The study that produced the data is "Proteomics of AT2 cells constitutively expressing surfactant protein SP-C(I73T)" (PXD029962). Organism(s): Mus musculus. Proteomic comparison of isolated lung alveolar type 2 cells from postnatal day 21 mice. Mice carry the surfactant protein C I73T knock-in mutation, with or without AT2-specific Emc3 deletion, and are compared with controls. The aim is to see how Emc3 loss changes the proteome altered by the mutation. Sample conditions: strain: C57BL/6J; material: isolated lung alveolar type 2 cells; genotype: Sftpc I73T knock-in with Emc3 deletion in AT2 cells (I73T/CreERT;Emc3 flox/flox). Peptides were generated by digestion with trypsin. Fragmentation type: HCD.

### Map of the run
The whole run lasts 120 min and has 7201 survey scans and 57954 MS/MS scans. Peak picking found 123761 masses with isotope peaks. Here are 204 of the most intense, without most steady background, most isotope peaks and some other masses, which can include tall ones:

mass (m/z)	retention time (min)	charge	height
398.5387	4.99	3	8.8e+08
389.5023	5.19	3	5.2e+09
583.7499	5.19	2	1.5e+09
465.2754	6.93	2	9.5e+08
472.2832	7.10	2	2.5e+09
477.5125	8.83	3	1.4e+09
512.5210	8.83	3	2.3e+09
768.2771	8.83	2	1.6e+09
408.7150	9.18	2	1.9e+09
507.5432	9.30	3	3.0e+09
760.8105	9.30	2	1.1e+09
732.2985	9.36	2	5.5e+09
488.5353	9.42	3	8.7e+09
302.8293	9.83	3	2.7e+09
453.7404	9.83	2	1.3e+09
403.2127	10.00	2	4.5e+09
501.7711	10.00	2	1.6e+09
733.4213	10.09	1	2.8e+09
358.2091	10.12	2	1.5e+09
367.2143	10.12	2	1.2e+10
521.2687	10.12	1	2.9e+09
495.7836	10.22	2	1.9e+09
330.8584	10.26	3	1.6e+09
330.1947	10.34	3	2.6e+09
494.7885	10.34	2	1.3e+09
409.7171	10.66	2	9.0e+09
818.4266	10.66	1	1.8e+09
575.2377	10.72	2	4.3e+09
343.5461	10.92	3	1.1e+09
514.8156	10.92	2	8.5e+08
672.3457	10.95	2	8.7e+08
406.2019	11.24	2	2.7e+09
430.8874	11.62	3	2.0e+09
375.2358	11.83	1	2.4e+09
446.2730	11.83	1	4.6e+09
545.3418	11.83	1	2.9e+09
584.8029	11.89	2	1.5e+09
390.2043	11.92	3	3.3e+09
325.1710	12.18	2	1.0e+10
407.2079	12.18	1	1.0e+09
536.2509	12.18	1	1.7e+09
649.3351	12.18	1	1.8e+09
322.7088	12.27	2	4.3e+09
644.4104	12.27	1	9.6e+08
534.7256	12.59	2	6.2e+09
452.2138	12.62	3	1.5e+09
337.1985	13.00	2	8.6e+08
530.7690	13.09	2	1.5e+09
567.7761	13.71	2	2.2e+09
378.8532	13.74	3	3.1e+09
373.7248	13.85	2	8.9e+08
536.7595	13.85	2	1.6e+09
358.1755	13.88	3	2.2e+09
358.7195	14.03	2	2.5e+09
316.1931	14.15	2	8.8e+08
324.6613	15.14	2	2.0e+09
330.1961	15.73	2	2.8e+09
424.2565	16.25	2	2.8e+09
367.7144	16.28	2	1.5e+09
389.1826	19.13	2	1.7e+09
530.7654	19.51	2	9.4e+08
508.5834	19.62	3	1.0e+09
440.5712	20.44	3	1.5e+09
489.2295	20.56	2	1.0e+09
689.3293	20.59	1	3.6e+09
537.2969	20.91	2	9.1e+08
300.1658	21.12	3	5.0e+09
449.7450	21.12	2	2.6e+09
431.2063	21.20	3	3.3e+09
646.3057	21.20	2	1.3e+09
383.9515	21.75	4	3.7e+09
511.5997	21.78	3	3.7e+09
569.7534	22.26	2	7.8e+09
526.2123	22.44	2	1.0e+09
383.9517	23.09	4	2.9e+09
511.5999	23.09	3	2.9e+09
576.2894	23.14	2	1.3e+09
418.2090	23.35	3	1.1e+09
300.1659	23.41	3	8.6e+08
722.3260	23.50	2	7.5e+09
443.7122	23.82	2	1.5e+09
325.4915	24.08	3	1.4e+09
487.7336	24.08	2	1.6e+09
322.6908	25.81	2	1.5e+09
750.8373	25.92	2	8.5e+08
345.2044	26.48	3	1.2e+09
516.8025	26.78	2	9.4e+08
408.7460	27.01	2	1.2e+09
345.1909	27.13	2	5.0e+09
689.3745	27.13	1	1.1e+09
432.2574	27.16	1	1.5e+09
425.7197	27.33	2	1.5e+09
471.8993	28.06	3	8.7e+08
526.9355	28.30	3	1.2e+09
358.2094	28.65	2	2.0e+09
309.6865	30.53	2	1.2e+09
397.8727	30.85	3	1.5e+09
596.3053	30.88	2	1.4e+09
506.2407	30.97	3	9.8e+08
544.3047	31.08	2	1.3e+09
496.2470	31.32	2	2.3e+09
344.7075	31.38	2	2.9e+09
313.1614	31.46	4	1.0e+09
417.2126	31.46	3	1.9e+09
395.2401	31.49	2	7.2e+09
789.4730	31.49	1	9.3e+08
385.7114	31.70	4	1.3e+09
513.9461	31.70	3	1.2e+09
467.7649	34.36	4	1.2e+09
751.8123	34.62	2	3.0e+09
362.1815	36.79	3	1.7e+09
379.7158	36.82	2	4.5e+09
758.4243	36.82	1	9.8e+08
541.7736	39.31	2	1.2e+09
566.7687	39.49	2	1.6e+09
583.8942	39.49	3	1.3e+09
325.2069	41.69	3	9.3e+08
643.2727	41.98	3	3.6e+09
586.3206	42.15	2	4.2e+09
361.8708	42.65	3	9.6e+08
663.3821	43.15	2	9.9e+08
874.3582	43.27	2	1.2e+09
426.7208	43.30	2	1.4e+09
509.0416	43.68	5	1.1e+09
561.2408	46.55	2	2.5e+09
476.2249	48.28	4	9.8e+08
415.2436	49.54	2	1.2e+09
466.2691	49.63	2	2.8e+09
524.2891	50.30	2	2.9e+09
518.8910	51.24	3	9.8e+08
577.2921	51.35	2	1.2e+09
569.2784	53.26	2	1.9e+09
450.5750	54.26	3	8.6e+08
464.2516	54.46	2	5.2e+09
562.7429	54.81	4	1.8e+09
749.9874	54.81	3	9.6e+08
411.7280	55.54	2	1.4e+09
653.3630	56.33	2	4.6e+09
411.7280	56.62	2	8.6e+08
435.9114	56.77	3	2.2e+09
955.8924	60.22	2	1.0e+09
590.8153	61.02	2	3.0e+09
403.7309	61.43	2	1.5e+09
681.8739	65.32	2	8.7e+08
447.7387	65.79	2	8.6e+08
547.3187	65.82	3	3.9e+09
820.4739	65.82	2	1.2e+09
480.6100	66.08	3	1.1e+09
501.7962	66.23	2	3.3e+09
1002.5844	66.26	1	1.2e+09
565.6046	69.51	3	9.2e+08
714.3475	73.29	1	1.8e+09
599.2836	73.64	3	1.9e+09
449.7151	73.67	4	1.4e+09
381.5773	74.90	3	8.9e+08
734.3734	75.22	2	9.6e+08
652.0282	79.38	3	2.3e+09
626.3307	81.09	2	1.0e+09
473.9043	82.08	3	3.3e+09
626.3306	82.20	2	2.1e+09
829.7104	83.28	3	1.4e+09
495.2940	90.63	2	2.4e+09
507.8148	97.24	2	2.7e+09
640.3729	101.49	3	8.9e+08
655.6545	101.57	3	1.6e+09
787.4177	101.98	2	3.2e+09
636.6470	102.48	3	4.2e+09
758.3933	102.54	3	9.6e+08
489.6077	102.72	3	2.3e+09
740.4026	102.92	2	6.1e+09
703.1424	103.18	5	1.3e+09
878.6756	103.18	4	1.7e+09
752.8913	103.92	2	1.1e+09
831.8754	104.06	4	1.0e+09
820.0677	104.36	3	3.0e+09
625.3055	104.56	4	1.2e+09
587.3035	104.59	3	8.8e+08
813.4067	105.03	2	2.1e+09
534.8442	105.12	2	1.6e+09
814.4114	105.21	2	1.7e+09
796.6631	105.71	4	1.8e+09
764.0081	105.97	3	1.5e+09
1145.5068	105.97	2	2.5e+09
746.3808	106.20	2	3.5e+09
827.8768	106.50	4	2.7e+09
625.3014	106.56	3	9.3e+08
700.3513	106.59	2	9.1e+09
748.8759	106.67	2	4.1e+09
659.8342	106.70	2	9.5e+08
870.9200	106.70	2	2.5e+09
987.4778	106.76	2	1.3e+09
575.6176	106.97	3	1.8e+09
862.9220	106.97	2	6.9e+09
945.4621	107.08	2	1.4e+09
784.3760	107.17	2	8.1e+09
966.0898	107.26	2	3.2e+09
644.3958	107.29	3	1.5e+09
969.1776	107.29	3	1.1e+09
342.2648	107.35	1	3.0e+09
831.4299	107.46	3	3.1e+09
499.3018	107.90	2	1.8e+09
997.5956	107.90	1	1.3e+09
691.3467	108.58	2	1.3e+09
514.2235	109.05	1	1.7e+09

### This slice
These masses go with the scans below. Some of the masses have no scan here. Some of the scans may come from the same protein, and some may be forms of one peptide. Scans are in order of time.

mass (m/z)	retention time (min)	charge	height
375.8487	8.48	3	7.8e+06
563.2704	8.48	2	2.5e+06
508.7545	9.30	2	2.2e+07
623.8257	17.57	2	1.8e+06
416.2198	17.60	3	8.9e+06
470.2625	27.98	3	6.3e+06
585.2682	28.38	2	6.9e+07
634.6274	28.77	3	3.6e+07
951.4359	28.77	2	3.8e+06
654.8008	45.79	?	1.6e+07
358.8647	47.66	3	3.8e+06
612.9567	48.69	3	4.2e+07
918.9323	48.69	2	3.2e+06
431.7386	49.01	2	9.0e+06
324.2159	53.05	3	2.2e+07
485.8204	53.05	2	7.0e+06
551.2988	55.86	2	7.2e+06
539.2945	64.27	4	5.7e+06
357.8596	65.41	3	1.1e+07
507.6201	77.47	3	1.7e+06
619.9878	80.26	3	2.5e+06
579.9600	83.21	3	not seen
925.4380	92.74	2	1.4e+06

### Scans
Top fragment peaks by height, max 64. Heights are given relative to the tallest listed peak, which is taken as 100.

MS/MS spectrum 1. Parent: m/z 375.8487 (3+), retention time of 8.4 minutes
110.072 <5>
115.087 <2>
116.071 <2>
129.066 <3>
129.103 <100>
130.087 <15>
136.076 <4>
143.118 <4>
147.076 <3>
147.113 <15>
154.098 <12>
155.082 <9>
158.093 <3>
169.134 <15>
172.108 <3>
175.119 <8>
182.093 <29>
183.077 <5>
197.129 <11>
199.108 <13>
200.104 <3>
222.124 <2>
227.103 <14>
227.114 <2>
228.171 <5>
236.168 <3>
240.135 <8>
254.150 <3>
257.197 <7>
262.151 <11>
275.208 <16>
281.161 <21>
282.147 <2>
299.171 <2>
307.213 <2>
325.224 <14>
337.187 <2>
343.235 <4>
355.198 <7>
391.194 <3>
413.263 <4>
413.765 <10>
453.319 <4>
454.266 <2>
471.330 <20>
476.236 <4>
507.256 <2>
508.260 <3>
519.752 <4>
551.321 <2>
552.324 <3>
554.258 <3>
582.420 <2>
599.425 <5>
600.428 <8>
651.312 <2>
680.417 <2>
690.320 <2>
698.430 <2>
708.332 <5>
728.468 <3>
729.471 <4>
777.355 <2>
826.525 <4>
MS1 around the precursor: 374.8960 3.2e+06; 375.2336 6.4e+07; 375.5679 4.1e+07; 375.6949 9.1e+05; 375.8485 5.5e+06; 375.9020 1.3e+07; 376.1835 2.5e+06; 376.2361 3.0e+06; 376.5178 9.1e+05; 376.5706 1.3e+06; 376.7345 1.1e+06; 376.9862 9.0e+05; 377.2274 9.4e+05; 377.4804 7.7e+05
Fragment ions:
ion	m/z
imm Y	136.076
a(2)	147.076
y(1)-17	158.093
y(1)	175.119
y(2)	262.151
y(3)	391.194
y(8)^2	476.236
y(9)^2	519.752
y(4)	554.258
y(5)	651.312
y(6)-18	690.320
y(6)	708.332
ID: SSSRGPYESR
Confidence: 90%

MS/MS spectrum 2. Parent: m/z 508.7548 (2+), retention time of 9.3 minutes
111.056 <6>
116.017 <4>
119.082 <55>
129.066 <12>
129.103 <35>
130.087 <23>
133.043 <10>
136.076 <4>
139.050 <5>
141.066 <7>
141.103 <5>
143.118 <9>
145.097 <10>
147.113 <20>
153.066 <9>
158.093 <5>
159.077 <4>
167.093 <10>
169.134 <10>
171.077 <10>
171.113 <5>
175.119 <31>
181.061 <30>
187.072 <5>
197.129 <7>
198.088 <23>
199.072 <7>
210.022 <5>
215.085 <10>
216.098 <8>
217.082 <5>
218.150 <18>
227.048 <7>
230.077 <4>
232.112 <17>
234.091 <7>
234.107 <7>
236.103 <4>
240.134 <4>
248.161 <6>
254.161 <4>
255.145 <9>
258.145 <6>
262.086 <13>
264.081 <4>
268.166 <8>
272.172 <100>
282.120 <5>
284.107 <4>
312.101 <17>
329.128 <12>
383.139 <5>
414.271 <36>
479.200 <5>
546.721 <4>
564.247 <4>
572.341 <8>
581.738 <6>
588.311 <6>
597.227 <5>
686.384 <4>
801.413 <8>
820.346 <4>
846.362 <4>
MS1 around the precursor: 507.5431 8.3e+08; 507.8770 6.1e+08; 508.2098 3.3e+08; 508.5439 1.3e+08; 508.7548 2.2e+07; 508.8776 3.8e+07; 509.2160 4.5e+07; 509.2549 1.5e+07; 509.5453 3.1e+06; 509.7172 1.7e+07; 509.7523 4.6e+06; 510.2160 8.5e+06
Fragment ions:
ion	m/z
y(1)-18	129.103
y(1)-17	130.087
y(1)	147.113
b(2)-18	198.088
b(2)-17	199.072
b(2)	216.098
y(2)	218.150
internal PVA	268.166
y(4)	414.271
y(6)	572.341
y(7)	686.384
y(8)	801.413
ID: TNDNGTPVAK
Confidence: 99%

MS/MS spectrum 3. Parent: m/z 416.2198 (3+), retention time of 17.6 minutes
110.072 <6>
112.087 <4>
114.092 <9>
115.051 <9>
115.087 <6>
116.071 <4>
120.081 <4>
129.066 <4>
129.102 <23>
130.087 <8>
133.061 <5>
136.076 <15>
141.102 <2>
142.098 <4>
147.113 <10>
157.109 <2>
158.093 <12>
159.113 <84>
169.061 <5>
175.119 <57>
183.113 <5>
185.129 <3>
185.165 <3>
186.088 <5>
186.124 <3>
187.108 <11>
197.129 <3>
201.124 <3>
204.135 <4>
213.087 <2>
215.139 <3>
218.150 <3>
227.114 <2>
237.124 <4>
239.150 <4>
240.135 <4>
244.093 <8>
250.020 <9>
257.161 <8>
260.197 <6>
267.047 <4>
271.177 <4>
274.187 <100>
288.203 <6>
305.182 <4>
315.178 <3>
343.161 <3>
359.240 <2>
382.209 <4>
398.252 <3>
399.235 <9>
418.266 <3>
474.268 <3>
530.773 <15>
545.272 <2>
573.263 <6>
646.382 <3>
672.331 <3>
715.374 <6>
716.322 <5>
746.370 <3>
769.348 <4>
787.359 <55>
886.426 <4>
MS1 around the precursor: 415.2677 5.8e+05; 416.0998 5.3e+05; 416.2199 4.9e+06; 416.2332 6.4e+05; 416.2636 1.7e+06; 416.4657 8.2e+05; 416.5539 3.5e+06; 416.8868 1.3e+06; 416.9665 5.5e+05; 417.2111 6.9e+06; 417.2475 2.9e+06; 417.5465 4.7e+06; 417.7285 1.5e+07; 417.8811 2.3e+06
Fragment ions:
ion	m/z
imm R-17	112.087
y(1)-18	157.109
y(1)-17	158.093
a(2)	159.113
y(1)	175.119
b(2)	187.108
b(3)-18	240.135
y(2)-17	257.161
y(2)	274.187
internal ASR	315.178
y(9)^2	530.773
y(6)	746.370
ID: SVASREEVDVR
Confidence: 90%

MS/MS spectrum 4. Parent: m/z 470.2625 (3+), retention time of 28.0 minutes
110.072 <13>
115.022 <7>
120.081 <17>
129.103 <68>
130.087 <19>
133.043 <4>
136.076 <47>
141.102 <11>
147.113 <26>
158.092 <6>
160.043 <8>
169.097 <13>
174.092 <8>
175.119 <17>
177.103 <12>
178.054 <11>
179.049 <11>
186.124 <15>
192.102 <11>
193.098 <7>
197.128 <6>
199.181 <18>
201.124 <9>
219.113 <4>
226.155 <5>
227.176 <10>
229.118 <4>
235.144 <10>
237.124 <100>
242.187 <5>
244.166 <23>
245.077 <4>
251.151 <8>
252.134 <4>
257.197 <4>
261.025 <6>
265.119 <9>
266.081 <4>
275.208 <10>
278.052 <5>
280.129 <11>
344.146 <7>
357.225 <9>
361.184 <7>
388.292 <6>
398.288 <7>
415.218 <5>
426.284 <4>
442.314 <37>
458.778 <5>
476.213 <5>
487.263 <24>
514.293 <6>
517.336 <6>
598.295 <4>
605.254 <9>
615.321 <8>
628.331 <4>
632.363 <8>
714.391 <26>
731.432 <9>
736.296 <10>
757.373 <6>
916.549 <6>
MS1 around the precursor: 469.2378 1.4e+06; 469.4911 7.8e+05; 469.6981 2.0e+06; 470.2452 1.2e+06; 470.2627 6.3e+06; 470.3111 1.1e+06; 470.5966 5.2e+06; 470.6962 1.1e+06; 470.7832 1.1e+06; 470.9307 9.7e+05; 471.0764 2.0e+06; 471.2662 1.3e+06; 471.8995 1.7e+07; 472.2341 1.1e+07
Fragment ions:
ion	m/z
y(1)-18	129.103
y(1)-17	130.087
imm Y	136.076
y(1)	147.113
a(2)	237.124
y(2)-18	257.197
b(2)	265.119
y(2)	275.208
internal VDE	344.146
y(3)	388.292
y(7)^2	458.778
y(8)-18^2	514.293
y(4)	517.336
y(5)	632.363
y(6)	731.432
y(7)	916.549
ID: TYVEK[Carbamidomethyl]VDELKK
Confidence: 90%

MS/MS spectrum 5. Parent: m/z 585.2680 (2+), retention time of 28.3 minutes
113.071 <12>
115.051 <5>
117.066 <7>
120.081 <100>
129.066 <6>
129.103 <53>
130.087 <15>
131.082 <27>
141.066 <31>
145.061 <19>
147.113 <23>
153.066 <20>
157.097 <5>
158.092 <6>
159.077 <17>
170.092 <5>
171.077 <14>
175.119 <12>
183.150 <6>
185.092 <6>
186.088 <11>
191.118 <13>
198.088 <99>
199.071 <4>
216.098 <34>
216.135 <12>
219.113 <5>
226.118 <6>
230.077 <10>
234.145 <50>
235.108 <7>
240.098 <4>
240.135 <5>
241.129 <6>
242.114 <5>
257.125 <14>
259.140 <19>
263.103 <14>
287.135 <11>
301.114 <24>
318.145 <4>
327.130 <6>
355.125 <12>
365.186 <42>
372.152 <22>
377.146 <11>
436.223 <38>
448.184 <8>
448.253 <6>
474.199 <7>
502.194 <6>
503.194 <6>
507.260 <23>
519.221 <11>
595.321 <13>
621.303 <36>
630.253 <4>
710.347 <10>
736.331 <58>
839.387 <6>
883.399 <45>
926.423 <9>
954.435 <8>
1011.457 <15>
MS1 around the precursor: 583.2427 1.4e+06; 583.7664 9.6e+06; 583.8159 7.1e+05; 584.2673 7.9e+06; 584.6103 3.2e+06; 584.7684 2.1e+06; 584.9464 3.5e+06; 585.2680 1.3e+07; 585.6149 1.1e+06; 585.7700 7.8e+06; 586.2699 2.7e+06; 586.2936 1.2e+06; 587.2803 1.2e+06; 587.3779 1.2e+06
Fragment ions:
ion	m/z
internal SG-28	117.066
imm F	120.081
internal GA	129.066
y(1)-18	129.103
y(1)-17	130.087
a(2)	131.082
b(2)-18	141.066
internal SG	145.061
y(1)	147.113
internal NA-28	158.092
b(2)	159.077
internal NA	186.088
internal AF-28	191.118
b(3)-18	198.088
b(3)	216.098
y(2)-18	216.135
internal AF	219.113
internal DN	230.077
y(2)	234.145
internal FD-28	235.108
internal NAA	257.125
a(4)	259.140
internal FD	263.103
b(4)	287.135
internal DNA	301.114
y(3)	365.186
internal DNAA	372.152
internal FDN	377.146
y(4)	436.223
internal AFDN	448.184
y(5)	507.260
y(6)	621.303
y(7)	736.331
y(8)	883.399
y(9)	954.435
y(10)	1011.457
ID: ASGAFDNAAMSK
Confidence: 99%

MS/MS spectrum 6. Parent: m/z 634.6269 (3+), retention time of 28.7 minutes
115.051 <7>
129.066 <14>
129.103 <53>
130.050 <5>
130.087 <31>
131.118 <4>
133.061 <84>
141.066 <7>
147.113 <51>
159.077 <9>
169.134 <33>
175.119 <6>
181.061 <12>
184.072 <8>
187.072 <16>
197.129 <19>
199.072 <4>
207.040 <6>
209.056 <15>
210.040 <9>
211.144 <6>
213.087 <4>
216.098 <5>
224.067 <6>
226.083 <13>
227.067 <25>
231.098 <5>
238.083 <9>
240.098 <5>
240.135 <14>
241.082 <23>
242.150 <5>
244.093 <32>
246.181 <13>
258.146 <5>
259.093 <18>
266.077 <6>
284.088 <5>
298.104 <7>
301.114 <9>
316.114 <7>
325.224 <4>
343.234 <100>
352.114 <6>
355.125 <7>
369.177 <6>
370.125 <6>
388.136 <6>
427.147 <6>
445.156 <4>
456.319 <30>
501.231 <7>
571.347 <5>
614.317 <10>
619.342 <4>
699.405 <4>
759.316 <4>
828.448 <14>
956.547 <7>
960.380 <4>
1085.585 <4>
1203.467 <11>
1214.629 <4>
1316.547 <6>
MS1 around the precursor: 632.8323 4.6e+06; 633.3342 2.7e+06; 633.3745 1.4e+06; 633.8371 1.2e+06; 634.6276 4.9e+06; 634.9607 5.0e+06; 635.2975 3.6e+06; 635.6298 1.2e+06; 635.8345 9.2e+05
Fragment ions:
ion	m/z
y(1)-18	129.103
y(1)-17	130.087
y(1)	147.113
internal GE-28	159.077
internal PV-28	169.134
internal GE	187.072
internal PV	197.129
internal IP	211.144
a(2)	216.098
b(2)-18	226.083
b(2)-17	227.067
internal EE-28	231.098
internal EK-18	240.135
internal EE-18	241.082
b(2)	244.093
y(2)	246.181
internal EK	258.146
internal EE	259.093
b(3)-17	284.088
internal GEE-18	298.104
b(3)	301.114
internal GEE	316.114
y(3)-18	325.224
y(3)	343.234
internal EEE-18	370.125
internal EEE	388.136
internal GEEE	445.156
y(4)	456.319
internal KEQD	501.231
y(5)	571.347
y(6)	699.405
y(7)	828.448
y(8)	956.547
y(9)	1085.585
b(10)	1203.467
y(10)	1214.629
ID: DQGEEEEEKEQDIPVK
Confidence: 98%

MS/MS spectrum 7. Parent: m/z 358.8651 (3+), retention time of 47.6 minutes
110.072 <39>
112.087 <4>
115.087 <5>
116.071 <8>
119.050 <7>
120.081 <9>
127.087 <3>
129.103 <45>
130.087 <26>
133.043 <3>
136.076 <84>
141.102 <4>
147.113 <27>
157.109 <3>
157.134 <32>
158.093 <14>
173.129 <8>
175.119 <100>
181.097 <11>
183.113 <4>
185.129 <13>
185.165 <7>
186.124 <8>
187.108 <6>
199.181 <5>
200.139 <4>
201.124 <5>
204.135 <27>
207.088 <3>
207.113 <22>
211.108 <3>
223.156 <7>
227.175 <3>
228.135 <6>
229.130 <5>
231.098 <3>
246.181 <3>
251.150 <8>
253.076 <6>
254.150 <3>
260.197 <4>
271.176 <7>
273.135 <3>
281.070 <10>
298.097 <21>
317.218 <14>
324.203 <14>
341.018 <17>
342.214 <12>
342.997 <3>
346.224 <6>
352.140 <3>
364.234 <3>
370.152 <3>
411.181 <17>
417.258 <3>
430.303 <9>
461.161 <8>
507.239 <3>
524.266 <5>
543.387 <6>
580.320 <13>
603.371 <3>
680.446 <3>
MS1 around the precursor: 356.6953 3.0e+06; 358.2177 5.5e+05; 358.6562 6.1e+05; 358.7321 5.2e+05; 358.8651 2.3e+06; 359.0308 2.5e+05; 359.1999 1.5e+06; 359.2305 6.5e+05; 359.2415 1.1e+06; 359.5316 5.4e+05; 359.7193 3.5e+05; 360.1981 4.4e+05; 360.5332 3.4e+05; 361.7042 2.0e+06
Fragment ions:
ion	m/z
imm H	110.072
y(1)-18	129.103
y(1)-17	130.087
imm C(cam)	133.043
imm Y	136.076
y(1)	147.113
y(2)-18	186.124
y(2)-17	187.108
y(2)	204.135
a(2)	207.113
y(3)	317.218
internal HIL	364.234
internal C[Carbamidomethyl]HI	411.181
y(4)	430.303
internal YC[Carbamidomethyl]H	461.161
internal C[Carbamidomethyl]HIL	524.266
y(5)	543.387
y(6)	680.446
ID: AYC[Carbamidomethyl]HILLGK
Confidence: 99%

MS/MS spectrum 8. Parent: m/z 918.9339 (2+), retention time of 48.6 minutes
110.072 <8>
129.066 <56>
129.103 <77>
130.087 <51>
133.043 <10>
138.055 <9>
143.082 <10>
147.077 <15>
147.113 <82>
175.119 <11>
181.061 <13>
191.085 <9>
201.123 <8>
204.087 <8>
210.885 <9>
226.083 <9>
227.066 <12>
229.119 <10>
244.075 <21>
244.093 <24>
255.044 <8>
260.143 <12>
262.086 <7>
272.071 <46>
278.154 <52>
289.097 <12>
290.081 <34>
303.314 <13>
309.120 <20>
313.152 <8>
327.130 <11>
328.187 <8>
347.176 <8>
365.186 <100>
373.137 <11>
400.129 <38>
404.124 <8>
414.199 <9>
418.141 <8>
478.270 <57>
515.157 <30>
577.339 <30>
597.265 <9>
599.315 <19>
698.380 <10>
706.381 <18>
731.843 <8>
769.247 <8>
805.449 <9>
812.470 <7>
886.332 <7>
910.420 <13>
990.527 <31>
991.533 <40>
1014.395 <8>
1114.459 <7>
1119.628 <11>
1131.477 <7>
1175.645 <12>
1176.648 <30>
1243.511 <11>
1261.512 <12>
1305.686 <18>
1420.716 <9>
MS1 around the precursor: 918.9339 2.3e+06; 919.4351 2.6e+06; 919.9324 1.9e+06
Fragment ions:
ion	m/z
y(1)-18	129.103
y(1)-17	130.087
imm C(cam)	133.043
y(1)	147.113
internal LS	201.123
internal VE	229.119
internal QD	244.093
y(2)-18	260.143
a(2)	262.086
b(2)-18	272.071
y(2)	278.154
internal C[Carbamidomethyl]Q	289.097
b(2)	290.081
internal VEV	328.187
y(3)-18	347.176
y(3)	365.186
internal QDE	373.137
b(3)-18	400.129
internal C[Carbamidomethyl]QD	404.124
internal GQVE	414.199
b(3)	418.141
y(4)	478.270
b(4)-18	515.157
y(5)	577.339
y(6)	706.381
y(7)	805.449
b(8)-18	886.332
prec-17^2	910.420
y(9)	990.527
b(9)-18	1014.395
b(10)-17	1114.459
b(10)	1131.477
y(11)	1175.645
ID: EC[Carbamidomethyl]QDEGKGQVEVLSMK
Confidence: 99%

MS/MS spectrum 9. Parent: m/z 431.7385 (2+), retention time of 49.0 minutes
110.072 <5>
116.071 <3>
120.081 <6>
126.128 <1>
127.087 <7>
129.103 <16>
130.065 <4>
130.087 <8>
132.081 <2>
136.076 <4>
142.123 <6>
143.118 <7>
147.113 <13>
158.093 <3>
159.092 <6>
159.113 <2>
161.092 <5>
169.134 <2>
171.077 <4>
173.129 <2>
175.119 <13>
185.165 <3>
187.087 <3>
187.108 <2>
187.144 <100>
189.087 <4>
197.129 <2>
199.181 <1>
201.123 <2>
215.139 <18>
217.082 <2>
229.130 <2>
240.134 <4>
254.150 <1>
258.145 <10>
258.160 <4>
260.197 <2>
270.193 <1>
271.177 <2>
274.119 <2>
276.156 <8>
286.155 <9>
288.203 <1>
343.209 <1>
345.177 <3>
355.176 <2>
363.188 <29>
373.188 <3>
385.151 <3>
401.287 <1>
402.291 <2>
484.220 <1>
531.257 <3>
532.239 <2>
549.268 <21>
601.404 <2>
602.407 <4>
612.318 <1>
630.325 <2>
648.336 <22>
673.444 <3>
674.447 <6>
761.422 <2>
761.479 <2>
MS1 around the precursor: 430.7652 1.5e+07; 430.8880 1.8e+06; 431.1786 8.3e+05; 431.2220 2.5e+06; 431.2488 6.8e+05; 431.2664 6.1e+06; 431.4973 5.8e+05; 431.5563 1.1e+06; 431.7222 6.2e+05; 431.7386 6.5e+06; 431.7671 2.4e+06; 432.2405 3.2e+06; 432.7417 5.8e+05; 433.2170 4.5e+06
Fragment ions:
ion	m/z
y(1)-18	129.103
y(1)-17	130.087
y(1)	147.113
imm W	159.092
a(2)	187.144
internal SE-28	189.087
b(2)-18	197.129
b(2)	215.139
internal SE	217.082
y(2)-18	258.145
internal VW-28	258.160
internal WS	274.119
y(2)	276.156
internal VW	286.155
y(3)-18	345.177
internal VWS-18	355.176
y(3)	363.188
internal VWS	373.188
y(4)-18	531.257
y(4)-17	532.239
y(4)	549.268
y(5)-18	630.325
y(5)	648.336
y(6)	761.422
ID: TLVWSEK
Confidence: 99%

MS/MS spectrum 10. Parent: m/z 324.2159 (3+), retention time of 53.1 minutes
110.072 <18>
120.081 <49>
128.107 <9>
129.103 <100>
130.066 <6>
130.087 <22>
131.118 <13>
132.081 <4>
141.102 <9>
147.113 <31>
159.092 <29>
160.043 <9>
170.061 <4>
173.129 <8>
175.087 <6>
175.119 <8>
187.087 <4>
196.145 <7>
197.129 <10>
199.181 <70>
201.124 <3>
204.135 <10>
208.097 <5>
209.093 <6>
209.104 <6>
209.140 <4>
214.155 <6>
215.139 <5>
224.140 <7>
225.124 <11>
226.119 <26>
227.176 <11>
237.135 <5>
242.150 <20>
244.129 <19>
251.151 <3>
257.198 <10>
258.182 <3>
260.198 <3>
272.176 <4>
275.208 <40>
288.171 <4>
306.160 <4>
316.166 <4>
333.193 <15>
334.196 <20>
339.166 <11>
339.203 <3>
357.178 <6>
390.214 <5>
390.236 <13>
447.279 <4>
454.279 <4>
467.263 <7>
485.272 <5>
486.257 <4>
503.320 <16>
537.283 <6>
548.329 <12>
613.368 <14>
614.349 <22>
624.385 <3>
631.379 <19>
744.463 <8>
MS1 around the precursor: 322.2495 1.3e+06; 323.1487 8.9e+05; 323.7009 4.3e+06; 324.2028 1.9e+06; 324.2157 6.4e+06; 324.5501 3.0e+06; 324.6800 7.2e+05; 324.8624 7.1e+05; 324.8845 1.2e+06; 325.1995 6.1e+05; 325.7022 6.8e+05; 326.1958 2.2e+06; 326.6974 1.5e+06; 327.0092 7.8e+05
Fragment ions:
ion	m/z
y(1)-18	129.103
y(1)-17	130.087
y(1)	147.113
a(2)	199.181
b(2)	227.176
y(2)-18	257.198
y(2)-17	258.182
y(2)	275.208
internal QLD	357.178
y(3)	390.236
internal QLDK	485.272
y(4)	503.320
y(5)-18	613.368
y(5)-17	614.349
y(5)	631.379
y(6)	744.463
ID: LIIQLDKK
Confidence: 99%

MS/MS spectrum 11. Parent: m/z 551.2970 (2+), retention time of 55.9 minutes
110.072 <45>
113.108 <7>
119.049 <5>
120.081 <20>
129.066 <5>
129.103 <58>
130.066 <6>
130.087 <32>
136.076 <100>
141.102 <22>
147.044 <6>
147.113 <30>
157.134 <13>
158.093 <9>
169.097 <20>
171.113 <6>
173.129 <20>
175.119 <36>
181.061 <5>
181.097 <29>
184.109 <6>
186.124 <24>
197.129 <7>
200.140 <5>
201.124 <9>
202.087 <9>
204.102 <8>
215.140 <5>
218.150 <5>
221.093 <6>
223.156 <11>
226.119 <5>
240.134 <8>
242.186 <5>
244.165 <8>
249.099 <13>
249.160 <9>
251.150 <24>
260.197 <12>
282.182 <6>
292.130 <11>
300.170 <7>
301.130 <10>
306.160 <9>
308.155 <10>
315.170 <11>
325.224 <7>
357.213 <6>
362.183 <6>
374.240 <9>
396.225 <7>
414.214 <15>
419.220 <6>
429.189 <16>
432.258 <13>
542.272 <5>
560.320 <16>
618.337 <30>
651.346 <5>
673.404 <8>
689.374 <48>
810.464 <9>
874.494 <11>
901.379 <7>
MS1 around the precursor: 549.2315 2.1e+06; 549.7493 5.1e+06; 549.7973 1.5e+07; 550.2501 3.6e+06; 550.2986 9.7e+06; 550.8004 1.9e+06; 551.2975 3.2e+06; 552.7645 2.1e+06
Fragment ions:
ion	m/z
imm H	110.072
y(1)-18	129.103
y(1)-17	130.087
imm Y	136.076
y(1)	147.113
y(2)-18	242.186
y(2)	260.197
b(2)	292.130
y(3)-17	357.213
y(3)	374.240
internal LWN	414.214
b(3)	429.189
b(4)	542.272
y(4)	560.320
y(5)	673.404
y(6)	810.464
ID: YQHLWNIK
Confidence: 99%

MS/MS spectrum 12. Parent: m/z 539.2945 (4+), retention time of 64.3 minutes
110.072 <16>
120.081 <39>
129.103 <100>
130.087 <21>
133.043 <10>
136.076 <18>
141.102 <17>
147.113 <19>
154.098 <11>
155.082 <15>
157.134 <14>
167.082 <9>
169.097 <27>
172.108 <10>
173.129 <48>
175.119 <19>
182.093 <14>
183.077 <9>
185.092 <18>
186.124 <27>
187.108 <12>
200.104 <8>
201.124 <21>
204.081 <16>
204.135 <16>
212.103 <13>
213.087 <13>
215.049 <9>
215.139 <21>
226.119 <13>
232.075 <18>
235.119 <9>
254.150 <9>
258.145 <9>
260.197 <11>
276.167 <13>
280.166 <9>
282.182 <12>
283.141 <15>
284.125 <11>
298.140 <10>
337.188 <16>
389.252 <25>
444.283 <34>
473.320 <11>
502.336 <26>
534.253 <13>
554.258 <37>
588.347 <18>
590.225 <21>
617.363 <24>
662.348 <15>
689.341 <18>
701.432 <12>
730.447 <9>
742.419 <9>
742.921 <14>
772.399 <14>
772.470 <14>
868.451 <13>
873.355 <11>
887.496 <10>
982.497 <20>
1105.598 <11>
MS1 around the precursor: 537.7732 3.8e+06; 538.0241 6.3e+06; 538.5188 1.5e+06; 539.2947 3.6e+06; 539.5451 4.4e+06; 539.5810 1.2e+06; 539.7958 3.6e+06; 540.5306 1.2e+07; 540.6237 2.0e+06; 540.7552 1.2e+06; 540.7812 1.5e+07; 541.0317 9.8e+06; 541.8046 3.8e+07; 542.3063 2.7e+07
Fragment ions:
ion	m/z
y(1)-18	129.103
y(1)-17	130.087
y(1)	147.113
a(2)	172.108
b(2)-18	182.093
b(2)-17	183.077
y(2)-18	186.124
y(2)-17	187.108
b(2)	200.104
y(2)	204.135
internal TVG	258.145
b(3)-18	283.141
b(3)-17	284.125
y(3)	389.252
y(4)	502.336
b(6)-18	554.258
y(5)	617.363
y(6)	730.447
y(13)^2	742.419
y(13)^2 M+1	742.921
ID: QATVGDVNTDRPGLLDLK[Carbamidomethyl]GK
Confidence: 40%

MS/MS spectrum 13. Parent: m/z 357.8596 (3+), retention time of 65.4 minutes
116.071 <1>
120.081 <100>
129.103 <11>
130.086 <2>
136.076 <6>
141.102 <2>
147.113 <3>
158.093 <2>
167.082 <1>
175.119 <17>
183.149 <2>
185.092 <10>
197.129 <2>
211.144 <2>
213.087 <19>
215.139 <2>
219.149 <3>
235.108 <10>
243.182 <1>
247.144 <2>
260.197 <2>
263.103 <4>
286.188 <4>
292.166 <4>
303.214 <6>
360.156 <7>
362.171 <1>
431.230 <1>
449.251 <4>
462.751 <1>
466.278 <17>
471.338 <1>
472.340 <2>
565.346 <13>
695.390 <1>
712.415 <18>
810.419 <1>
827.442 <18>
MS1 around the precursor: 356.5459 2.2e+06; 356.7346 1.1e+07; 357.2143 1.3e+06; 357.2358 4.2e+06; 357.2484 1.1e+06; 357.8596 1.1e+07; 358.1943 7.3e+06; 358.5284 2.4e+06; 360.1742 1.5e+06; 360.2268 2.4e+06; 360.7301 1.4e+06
Fragment ions:
ion	m/z
imm F	120.081
imm Y	136.076
y(1)-17	158.093
y(1)	175.119
internal PD-28	185.092
internal PD	213.087
internal FV-28	219.149
internal DF-28	235.108
internal FV	247.144
internal DF	263.103
y(2)-17	286.188
internal YK	292.166
y(2)	303.214
b(3)	360.156
internal DFV	362.171
y(3)-17	449.251
y(7)^2	462.751
y(3)	466.278
y(4)	565.346
y(5)-17	695.390
y(5)	712.415
y(6)-17	810.419
y(6)	827.442
ID: FPDFVYKR
Confidence: 99%

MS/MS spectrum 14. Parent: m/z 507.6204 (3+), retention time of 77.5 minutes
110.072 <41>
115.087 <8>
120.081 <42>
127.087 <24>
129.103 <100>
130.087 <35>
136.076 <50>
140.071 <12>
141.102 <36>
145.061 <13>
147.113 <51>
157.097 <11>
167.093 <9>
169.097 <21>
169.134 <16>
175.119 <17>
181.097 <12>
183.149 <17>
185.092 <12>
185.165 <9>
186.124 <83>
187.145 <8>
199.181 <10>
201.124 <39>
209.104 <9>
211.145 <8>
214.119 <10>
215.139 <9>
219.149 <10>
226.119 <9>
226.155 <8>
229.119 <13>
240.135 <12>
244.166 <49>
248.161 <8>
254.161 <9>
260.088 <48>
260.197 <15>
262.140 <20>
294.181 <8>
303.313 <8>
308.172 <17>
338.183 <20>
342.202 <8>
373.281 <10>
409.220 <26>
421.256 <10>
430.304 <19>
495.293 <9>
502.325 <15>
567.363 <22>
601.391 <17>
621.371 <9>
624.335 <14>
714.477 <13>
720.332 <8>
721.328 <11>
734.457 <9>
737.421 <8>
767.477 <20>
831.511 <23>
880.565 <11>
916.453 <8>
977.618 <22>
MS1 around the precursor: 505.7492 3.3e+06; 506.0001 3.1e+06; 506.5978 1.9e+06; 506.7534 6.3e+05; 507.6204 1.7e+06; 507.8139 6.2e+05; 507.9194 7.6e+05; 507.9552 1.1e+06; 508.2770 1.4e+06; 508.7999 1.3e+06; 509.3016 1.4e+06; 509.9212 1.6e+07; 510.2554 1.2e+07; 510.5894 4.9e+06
Fragment ions:
ion	m/z
imm H	110.072
y(1)-18	129.103
y(1)-17	130.087
y(1)	147.113
a(2)	186.124
y(3)^2	187.145
b(2)	214.119
internal SGD	260.088
y(2)	260.197
internal HGL	308.172
internal TVH	338.183
y(3)	373.281
internal HGLL	421.256
y(4)	430.304
y(5)	567.363
y(7)	767.477
y(8)	880.565
y(9)	977.618
ID: NVSGDAPLTVHGLLK
Confidence: 99%

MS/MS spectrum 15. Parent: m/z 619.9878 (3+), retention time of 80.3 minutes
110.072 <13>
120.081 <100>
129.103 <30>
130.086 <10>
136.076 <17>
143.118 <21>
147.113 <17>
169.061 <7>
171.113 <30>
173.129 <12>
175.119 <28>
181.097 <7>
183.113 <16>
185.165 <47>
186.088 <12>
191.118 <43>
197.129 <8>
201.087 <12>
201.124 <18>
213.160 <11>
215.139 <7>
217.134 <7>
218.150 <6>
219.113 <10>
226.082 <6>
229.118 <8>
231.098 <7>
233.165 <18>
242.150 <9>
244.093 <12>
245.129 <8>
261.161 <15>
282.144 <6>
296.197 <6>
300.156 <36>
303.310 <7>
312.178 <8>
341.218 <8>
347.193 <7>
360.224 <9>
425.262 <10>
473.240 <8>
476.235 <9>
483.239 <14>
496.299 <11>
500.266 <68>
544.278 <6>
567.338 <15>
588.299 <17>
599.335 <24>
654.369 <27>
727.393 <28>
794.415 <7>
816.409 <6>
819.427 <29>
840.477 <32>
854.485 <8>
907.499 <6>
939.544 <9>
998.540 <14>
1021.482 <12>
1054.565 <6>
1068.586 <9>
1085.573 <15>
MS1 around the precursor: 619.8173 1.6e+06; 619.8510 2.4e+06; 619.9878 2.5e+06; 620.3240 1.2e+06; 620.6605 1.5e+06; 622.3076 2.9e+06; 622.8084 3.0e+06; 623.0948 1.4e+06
Fragment ions:
ion	m/z
imm H	110.072
a(2)	173.129
y(1)	175.119
b(2)-18	183.113
b(2)	201.124
b(3)-18	296.197
y(2)	312.178
y(3)	425.262
y(4)	496.299
y(5)	567.338
y(6)	654.369
y(8)	854.485
y(10)	998.540
y(11)	1085.573
ID: LSLPTTC[Carbamidomethyl]SGSSLSAAIHR
Confidence: 99%
Probable co-eluting peptide: AFSDPFVEAEK (2+), giving y(1) 147.113, b(2) 219.113, y(3) 347.193, y(4) 476.235, y(7) 819.427, y(9) 1021.482

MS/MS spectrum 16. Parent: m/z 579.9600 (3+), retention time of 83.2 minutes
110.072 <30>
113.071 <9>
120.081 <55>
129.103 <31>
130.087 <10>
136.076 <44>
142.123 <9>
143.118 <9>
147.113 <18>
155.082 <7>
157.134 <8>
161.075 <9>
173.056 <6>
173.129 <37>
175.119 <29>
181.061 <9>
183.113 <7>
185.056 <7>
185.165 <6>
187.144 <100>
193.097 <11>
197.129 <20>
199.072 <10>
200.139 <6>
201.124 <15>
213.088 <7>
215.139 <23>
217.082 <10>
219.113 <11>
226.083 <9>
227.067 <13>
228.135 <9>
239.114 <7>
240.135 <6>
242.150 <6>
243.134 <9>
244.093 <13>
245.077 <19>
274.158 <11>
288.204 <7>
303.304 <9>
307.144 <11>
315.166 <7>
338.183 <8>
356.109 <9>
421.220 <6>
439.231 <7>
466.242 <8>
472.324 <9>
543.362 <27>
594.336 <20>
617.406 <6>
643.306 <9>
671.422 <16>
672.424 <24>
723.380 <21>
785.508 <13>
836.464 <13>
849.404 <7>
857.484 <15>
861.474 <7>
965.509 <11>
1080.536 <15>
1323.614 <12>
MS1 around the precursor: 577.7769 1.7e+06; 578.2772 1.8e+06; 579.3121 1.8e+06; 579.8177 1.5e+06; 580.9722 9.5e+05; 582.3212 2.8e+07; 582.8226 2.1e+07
Fragment ions:
ion	m/z
imm F	120.081
y(1)-18	129.103
y(1)-17	130.087
y(1)	147.113
a(2)	187.144
b(2)-18	197.129
b(2)	215.139
internal SIN	315.166
y(5)	594.336
y(6)	723.380
y(7)	836.464
y(8)	965.509
y(9)	1080.536
y(11)	1323.614
ID: TLSINEDEIEGSFRK
Confidence: 99%

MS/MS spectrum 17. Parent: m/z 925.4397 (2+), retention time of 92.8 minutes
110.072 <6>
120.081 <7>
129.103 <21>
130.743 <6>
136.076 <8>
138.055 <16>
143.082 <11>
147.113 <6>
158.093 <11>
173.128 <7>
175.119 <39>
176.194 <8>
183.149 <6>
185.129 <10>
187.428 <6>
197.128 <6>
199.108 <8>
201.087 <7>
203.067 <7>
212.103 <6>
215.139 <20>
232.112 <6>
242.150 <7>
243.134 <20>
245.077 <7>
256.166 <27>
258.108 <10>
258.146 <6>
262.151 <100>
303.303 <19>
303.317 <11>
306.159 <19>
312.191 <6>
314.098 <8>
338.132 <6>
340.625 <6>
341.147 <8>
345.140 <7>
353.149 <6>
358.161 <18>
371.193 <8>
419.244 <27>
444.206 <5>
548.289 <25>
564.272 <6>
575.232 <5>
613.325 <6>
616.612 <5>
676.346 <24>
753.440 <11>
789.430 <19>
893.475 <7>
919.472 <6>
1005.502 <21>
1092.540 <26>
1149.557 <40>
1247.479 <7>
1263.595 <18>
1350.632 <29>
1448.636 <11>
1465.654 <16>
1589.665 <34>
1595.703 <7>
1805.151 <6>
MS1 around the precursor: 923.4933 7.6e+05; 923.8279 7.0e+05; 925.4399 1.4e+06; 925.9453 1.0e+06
Fragment ions:
ion	m/z
b(2)	143.082
y(1)-17	158.093
y(1)	175.119
internal AL	185.129
internal DS	203.067
internal LE-28	215.139
internal LQ	242.150
internal LE	243.134
internal ED	245.077
b(3)	256.166
internal QE	258.108
y(2)	306.159
internal LED	358.161
internal ELQ	371.193
y(3)	419.244
y(4)	548.289
y(5)	676.346
y(6)	789.430
y(8)	1005.502
y(9)	1092.540
y(10)	1149.557
y(11)	1263.595
y(12)	1350.632
y(13)-17	1448.636
y(13)	1465.654
ID: AALEDSNGSSELQEIMR
Confidence: 99%

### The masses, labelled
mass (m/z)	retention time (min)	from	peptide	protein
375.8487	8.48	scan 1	SSSRGPYESR	HRNR of Homo sapiens, a contaminant
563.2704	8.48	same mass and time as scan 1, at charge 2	SSSRGPYESR	HRNR of Homo sapiens, a contaminant
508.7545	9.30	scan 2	TNDNGTPVAK	Slc34a2
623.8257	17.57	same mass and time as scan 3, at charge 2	SVASREEVDVR	Hars1
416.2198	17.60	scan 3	SVASREEVDVR	Hars1
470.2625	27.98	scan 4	TYVEK[Carbamidomethyl]VDELKK	Dbi
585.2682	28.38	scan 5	ASGAFDNAAMSK	Slc34a2
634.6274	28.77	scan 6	DQGEEEEEKEQDIPVK	Slc34a2
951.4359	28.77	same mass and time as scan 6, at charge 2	DQGEEEEEKEQDIPVK	Slc34a2
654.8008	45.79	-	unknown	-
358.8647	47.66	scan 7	AYC[Carbamidomethyl]HILLGK	Sugt1
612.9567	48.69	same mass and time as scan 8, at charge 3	EC[Carbamidomethyl]QDEGKGQVEVLSMK	Slc34a2
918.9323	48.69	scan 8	EC[Carbamidomethyl]QDEGKGQVEVLSMK	Slc34a2
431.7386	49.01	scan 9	TLVWSEK	Lta4h
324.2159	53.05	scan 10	LIIQLDKK	Slc34a2
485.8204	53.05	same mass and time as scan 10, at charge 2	LIIQLDKK	Slc34a2
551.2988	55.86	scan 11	YQHLWNIK	Gstk1
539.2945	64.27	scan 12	QATVGDVNTDRPGLLDLK[Carbamidomethyl]GK (only a guess)	Dbi, if the peptide is right
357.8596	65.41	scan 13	FPDFVYKR	Dpysl2 (or a close relative)
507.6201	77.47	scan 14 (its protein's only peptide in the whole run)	NVSGDAPLTVHGLLK	Magix (rests on one peptide)
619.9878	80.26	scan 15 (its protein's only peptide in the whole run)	LSLPTTC[Carbamidomethyl]SGSSLSAAIHR	Grb7 (rests on one peptide)
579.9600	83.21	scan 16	TLSINEDEIEGSFRK	Ppfibp2
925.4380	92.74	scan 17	AALEDSNGSSELQEIMR	Eps8

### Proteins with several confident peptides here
- Scans 2, 5, 6, 8 and 10: 5 peptides of Sodium-dependent phosphate transport protein 2B (Slc34a2, Q9DBP0). These scans cover residues 38-47, 274-281 and 646-689 of its 697 residues.